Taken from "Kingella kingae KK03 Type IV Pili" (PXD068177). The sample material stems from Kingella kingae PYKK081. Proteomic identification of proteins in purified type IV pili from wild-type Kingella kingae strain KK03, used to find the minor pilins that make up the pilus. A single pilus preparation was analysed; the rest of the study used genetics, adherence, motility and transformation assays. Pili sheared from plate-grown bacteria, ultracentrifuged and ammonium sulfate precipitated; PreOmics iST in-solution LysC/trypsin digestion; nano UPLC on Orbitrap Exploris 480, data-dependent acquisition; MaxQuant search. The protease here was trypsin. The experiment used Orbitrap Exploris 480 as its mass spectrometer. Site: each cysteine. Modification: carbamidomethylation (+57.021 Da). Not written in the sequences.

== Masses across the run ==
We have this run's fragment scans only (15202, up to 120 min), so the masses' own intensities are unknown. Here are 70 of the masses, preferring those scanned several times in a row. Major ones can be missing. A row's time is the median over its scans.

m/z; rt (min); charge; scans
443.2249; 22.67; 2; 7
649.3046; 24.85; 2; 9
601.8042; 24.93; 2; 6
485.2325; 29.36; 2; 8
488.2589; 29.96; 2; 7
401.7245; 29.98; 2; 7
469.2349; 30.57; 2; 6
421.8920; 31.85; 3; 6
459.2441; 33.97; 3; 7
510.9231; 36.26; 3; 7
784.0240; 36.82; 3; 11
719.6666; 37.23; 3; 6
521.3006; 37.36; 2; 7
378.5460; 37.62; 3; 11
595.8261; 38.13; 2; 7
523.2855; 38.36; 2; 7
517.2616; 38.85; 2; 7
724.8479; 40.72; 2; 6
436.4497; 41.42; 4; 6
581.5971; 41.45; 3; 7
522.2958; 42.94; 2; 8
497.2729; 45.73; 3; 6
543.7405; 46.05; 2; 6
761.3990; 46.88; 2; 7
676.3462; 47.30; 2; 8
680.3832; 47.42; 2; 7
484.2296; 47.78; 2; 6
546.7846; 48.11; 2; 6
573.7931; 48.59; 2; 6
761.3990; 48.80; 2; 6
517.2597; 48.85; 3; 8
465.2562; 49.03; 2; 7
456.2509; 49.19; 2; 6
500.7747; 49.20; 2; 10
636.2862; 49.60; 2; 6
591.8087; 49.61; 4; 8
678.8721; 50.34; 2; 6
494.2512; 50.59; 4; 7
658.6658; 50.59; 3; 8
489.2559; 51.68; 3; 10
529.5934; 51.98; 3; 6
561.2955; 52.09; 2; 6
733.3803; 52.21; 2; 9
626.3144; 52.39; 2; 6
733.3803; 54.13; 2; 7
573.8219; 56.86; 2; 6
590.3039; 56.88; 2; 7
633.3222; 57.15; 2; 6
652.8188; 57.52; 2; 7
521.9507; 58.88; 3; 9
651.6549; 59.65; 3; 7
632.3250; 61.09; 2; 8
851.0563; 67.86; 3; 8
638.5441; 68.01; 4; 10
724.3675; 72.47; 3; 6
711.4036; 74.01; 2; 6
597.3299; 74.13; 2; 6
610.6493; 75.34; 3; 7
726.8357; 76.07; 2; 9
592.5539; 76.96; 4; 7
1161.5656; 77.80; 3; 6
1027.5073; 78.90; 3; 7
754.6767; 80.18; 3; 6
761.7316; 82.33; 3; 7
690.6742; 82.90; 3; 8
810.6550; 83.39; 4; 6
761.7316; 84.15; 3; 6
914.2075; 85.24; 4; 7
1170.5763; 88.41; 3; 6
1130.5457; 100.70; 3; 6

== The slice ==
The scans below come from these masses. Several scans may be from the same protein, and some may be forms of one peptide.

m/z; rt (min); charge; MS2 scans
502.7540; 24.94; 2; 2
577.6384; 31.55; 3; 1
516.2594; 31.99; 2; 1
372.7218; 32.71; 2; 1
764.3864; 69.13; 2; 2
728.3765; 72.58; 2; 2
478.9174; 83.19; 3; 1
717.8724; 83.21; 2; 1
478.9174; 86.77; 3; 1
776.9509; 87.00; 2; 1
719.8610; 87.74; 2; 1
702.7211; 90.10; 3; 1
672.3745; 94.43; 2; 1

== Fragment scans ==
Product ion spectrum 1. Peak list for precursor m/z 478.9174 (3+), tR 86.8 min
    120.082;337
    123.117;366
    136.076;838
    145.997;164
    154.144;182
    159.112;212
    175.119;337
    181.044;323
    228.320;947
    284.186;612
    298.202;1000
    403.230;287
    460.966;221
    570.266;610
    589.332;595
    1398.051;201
Assignments:
* 136.076 = Imm-Y
* 570.266 = b5
* 589.332 = y5
* 175.119 = y1
* 120.082 = Imm-F
* 403.230 = y3
Peptide matches:
1. HDGLFLYSVLDR	0.90

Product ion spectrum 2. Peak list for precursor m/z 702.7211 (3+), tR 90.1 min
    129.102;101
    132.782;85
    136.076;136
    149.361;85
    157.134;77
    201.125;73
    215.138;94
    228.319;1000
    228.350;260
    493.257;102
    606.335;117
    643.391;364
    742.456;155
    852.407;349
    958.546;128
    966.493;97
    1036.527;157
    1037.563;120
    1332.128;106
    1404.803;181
Assignments:
* 643.391 = y6
* 852.407 = b7
* 1036.527 = b9
* 742.456 = y7
* 606.335 = b5
* 493.257 = b4
Peptide matches:
1. HQQVLMDLALNTVGIIGQR	0.90

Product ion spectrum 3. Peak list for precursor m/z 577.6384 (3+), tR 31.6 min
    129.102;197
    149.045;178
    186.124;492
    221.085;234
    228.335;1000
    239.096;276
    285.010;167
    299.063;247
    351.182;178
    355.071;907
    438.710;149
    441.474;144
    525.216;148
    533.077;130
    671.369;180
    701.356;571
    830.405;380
Assignments: none
Peptide matches: not identified

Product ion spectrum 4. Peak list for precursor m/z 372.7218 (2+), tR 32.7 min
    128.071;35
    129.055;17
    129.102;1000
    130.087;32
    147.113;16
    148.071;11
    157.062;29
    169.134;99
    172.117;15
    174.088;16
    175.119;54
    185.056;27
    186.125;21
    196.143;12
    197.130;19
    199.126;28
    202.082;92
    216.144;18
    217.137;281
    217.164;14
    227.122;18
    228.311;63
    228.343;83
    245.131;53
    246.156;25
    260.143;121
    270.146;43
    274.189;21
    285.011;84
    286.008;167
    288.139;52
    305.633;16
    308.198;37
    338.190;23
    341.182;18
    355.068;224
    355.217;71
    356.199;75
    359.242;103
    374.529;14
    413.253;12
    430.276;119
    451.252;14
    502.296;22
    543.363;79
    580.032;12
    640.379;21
Assignments:
* 430.276 = y4
* 359.242 = y3
* 202.082 = b2
* 543.363 = y5
* 175.119 = y1
* 185.056 = b2-NH3
* 246.156 = y2
* 640.379 = y6-NH3
* 174.088 = a2
* 413.253 = y4-NH3
Peptide matches:
1. SNLALAR	0.85

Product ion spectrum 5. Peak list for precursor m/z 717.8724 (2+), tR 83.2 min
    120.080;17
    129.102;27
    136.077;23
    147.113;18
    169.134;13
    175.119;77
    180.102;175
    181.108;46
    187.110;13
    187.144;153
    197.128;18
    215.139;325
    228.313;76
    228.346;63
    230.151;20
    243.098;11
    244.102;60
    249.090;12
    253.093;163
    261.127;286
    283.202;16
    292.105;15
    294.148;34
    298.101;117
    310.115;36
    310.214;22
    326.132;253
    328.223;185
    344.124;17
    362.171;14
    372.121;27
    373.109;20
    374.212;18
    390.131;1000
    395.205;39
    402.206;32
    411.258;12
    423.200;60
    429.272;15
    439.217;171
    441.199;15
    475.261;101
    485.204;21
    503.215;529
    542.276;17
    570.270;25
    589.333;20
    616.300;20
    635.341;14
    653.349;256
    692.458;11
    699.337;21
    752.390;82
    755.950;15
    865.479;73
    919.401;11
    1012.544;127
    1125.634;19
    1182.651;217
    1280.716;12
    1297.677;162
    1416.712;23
The same neutral mass as scan 1, in a different charge state, but 4 min earlier. The peaks in common include scan 1's b5, y1 and y5.
Assignments:
* 1182.651 = y10
* 253.093 = b2
* 1297.677 = y11
* 1012.544 = y8
* 752.390 = y6
* 175.119 = y1
* 865.479 = y7
* 423.200 = b4
* 395.205 = a4
* 310.115 = b3
* 570.270 = b5
* 136.077 = Imm-Y
* 589.333 = y5
* 1125.634 = y9
* 542.276 = a5
* 120.080 = Imm-F
* 292.105 = b3-H2O
Peptide matches:
1. HDGLFLYSVLDR	0.99

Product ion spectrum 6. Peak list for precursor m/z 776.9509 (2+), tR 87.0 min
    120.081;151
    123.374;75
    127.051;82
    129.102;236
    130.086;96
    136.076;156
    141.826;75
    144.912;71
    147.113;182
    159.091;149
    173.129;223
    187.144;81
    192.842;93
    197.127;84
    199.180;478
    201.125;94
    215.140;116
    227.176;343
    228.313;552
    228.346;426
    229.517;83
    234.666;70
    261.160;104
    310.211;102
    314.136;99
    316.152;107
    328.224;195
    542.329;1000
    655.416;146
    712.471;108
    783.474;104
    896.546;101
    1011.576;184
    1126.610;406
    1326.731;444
Assignments:
* 199.180 = a2
* 1326.731 = y12
* 1126.610 = y10
* 227.176 = b2
* 129.102 = y1-H2O
* 173.129 = internal-TV-CO
* 328.224 = b3
* 1011.576 = b9
* 147.113 = y1
* 655.416 = y6
* 215.140 = internal-LT
* 316.152 = internal-TVD
* 783.474 = y7
* 310.211 = b3-H2O
* 130.086 = y1-NH3
* 201.125 = internal-TV
* 197.127 = internal-LT-H2O
* 187.144 = internal-LT-CO
Peptide matches:
1. ILTVDDLQLPQGLK	0.99

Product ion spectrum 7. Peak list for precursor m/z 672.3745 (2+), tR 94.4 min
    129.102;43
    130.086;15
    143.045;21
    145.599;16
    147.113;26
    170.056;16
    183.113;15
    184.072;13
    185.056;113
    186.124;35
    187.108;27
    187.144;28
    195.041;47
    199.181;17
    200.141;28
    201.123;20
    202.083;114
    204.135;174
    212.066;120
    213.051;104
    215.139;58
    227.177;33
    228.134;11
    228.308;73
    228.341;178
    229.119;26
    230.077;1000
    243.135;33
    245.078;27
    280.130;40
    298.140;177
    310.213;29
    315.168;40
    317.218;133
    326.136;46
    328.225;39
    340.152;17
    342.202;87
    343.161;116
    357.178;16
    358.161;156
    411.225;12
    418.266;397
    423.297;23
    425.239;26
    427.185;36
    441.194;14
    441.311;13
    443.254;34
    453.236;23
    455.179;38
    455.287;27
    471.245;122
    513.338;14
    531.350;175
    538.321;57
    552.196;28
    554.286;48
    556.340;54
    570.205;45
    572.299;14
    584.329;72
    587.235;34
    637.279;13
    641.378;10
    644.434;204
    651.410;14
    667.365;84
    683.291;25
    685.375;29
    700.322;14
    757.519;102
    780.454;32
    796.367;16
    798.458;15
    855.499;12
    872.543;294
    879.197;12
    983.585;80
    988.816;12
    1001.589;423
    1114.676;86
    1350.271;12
Assignments:
* 230.077 = b2
* 1001.589 = y9
* 418.266 = y4
* 872.543 = y8
* 644.434 = y6
* 531.350 = y5
* 204.135 = y2
* 358.161 = internal-IED
* 317.218 = y3
* 471.245 = internal-IEDI
* 212.066 = b2-H2O
* 343.161 = b3
* 202.083 = a2
* 213.051 = b2-NH3
* 757.519 = y7
* 342.202 = internal-DIL
* 1114.676 = y10
* 983.585 = y9-H2O
* 215.139 = internal-IT
* 326.136 = b3-NH3
* 570.205 = b5-NH3
* 129.102 = y1-H2O
* 315.168 = a3
* 328.225 = internal-LIT
* 455.179 = b4-NH3
* 186.124 = y2-H2O
* 587.235 = b5
* 243.135 = internal-IE
* 227.177 = internal-IL
* 310.213 = internal-LIT-H2O
* 200.141 = internal-NI-CO
* 187.144 = internal-IT-CO
* 245.078 = internal-ED
* 187.108 = y2-NH3
* 455.287 = internal-DILI
* 229.119 = internal-DI
* 147.113 = y1
* 683.291 = b6-NH3
* 201.123 = internal-DI-CO
* 340.152 = internal-IED-H2O
* 199.181 = internal-IL-CO
* 357.178 = internal-NIE
* 796.367 = b7-NH3
* 130.086 = y1-NH3
* 700.322 = b6
* 513.338 = y5-H2O
* 228.134 = internal-NI
Peptide matches:
1. DNIEDILITLGK	0.99

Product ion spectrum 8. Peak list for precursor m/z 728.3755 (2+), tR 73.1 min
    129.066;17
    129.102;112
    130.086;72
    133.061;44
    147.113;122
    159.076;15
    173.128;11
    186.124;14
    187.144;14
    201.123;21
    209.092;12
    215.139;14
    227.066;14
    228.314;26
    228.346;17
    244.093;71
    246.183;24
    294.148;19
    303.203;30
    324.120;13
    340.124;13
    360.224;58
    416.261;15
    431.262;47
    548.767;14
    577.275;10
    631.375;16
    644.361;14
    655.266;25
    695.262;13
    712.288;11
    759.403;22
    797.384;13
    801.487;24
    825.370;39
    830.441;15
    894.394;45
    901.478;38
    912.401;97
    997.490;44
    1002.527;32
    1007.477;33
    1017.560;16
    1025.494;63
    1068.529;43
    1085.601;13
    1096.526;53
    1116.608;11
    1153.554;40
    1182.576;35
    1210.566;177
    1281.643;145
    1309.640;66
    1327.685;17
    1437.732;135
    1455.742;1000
Assignments:
* 1455.742 = p
* 1281.643 = b13
* 901.478 = y9
* 1182.576 = b12
* 1002.527 = y10
* 759.403 = y7
* 1327.685 = y13
* 416.261 = y4
* 830.441 = y8
* 644.361 = y6
* 324.120 = b3-NH3
* 209.092 = b2-NH3
Peptide matches:
1. QPDLTAADLDAAVR	0.90

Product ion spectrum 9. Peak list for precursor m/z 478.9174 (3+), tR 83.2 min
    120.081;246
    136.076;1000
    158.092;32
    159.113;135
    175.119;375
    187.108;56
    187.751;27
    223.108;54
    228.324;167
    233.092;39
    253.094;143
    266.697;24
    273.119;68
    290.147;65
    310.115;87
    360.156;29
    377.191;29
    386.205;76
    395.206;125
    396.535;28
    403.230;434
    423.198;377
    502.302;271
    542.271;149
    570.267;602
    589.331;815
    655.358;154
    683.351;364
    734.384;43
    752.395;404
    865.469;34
The same precursor as scan 1, but 4 min earlier. Shared peaks include that scan's b5, y1, y3 and y5.
Assignments:
* 136.076 = Imm-Y
* 589.331 = y5
* 570.267 = b5
* 403.230 = y3
* 752.395 = y6
* 423.198 = b4
* 175.119 = y1
* 683.351 = b6
* 502.302 = y4
* 120.081 = Imm-F
* 655.358 = a6
* 542.271 = a5
* 253.094 = b2
* 159.113 = internal-SV-CO
* 395.206 = a4
* 310.115 = b3
* 386.205 = y3-NH3
* 273.119 = y2-NH3
* 290.147 = y2
* 187.108 = internal-SV
* 734.384 = y6-H2O
* 158.092 = y1-NH3
Peptide matches:
1. HDGLFLYSVLDR	0.99

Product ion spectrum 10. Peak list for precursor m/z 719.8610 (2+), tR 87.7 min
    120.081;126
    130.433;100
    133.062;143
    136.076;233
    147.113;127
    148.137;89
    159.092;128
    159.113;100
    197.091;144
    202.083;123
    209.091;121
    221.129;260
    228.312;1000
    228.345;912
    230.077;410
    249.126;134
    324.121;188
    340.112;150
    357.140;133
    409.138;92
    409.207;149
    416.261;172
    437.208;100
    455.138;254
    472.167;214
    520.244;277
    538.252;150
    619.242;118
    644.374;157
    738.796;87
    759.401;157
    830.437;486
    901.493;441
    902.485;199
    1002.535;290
Against scan 8, this peptide measures about 17.03 Da lighter. Recurring here: scan 8's y4, y6, y7, y8 and y10.
Assignments:
* 830.437 = y8
* 1002.535 = y10
* 520.244 = b5-H2O
* 324.121 = b3
* 416.261 = y4
* 644.374 = y6
* 759.401 = y7
* 538.252 = b5
* 409.207 = a4
* 209.091 = b2
* 437.208 = b4
Peptide matches:
1. [Gln->pyro-Glu]-QPDLTAADLDAAVR	0.99

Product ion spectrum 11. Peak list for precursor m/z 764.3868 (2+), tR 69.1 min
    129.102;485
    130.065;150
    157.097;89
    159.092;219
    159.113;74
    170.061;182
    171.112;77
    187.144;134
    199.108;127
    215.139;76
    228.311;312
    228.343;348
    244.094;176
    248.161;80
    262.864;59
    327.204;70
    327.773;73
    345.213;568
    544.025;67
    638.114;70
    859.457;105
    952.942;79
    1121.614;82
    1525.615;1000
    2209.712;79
Assignments: none
Peptide matches: unidentified

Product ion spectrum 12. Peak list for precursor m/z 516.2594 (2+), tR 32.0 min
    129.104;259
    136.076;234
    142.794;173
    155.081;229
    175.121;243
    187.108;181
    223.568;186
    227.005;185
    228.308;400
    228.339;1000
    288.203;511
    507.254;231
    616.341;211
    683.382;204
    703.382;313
Assignments:
* 288.203 = y2
* 703.382 = y6
* 175.121 = y1
* 507.254 = p-H2O++
* 616.341 = y5
Peptide matches:
1. QAESVNDLR	0.90

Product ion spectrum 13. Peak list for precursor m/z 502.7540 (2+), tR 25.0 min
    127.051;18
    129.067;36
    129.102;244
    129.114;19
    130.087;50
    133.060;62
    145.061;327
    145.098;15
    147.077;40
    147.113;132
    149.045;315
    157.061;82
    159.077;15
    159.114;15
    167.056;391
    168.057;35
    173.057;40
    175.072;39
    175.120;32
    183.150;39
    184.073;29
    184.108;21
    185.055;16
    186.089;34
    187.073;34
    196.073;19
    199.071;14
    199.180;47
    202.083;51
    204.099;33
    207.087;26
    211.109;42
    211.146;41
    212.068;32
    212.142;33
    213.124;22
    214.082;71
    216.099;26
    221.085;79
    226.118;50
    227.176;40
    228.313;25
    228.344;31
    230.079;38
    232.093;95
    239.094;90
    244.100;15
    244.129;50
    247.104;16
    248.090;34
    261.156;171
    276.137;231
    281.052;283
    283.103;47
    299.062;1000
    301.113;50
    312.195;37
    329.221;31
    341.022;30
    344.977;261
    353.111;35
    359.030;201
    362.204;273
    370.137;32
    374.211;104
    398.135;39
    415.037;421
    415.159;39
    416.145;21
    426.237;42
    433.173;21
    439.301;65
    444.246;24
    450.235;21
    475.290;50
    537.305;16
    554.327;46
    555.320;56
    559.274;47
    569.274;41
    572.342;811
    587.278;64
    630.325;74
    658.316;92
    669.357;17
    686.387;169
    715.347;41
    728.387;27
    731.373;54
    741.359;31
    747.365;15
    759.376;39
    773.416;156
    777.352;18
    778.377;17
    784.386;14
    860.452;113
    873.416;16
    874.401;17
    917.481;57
Assignments:
* 572.342 = y5
* 145.061 = b2
* 362.204 = y3
* 129.102 = y1-H2O
* 261.156 = y2
* 686.387 = y6
* 773.416 = y7
* 147.113 = y1
* 860.452 = y8
* 232.093 = b3
* 214.082 = b3-H2O
* 917.481 = y9
* 555.320 = y5-NH3
* 301.113 = b4-H2O
* 244.129 = y2-NH3
* 130.087 = y1-NH3
* 475.290 = y4
* 554.327 = y5-H2O
* 426.237 = internal-NPLT
* 415.159 = b5-H2O
* 312.195 = internal-PLT
* 204.099 = a3
* 416.145 = b5-NH3
* 450.235 = y9-H2O++
* 433.173 = b5
* 127.051 = b2-H2O
* 669.357 = y6-NH3
Peptide matches:
1. SGSSNPLTNK	0.99

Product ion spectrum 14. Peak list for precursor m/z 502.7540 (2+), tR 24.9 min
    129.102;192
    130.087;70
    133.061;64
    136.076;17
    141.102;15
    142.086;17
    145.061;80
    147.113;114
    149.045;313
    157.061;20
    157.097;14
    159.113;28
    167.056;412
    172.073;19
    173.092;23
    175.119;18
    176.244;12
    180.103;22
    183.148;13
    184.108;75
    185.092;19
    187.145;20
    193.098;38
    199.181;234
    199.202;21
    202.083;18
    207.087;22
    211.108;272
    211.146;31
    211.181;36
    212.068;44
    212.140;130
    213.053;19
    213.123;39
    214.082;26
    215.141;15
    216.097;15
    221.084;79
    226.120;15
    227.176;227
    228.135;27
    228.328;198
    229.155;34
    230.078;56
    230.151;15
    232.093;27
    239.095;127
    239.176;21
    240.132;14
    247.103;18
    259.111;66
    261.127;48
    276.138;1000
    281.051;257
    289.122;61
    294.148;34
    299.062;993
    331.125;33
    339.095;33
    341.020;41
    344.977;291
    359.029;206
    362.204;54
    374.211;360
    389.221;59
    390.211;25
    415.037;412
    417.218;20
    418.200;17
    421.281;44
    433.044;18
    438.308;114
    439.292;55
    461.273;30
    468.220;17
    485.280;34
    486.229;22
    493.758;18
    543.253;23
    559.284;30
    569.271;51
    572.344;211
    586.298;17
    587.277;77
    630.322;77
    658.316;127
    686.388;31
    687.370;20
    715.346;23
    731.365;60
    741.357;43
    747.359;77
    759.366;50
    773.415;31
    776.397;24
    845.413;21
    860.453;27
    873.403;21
Same precursor as scan 13 and at about the same time. Shared peaks include that scan's b2, b3, y1, y3, y5, y6, y7 and y8.
Assignments:
* 572.344 = y5
* 129.102 = y1-H2O
* 147.113 = y1
* 145.061 = b2
* 130.087 = y1-NH3
* 362.204 = y3
* 773.415 = y7
* 686.388 = y6
* 232.093 = b3
* 860.453 = y8
* 214.082 = b3-H2O
* 493.758 = p-H2O++
Peptide matches:
1. SGSSNPLTNK	0.90

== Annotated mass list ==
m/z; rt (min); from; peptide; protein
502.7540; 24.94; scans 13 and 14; SGSSNPLTNK; rplK
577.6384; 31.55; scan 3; unassigned; -
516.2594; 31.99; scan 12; QAESVNDLR; Twitching mobility protein (A0AAX2J706)
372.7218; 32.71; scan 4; SNLALAR; Roadblock/LC7 domain (A0AAX2J3X0)
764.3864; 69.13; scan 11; unassigned; -
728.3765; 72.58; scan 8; QPDLTAADLDAAVR; rplK
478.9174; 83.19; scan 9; HDGLFLYSVLDR; Roadblock/LC7 domain (A0AAX2J3X0)
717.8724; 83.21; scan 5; HDGLFLYSVLDR; Roadblock/LC7 domain (A0AAX2J3X0)
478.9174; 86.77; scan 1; HDGLFLYSVLDR; Roadblock/LC7 domain (A0AAX2J3X0)
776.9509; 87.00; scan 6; ILTVDDLQLPQGLK; Twitching mobility protein (A0AAX2J706)
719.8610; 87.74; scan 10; [Gln->pyro-Glu]-QPDLTAADLDAAVR; rplK
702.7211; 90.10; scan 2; HQQVLMDLALNTVGIIGQR; Twitching mobility protein (A0AAX2J706)
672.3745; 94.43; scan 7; DNIEDILITLGK; Roadblock/LC7 domain (A0AAX2J3X0)

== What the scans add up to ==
- Scans 1, 4, 5, 7 and 9: 3 peptides of Roadblock/LC7 domain (NCTC10529_00811, A0AAX2J3X0). These scans cover residues 65-76, 87-98 and 101-107 of its 118 residues.
- Scans 2, 6 and 12: 3 peptides of Twitching mobility protein (pilT_2, A0AAX2J706). These scans cover residues 159-172, 305-323 and 393-401 of its 426 residues.
- Scans 8, 10, 13 and 14: 2 peptides of Large ribosomal subunit protein uL11 (rplK, A0AAX2J204). These scans cover residues 88-97 and 114-127 of its 144 residues.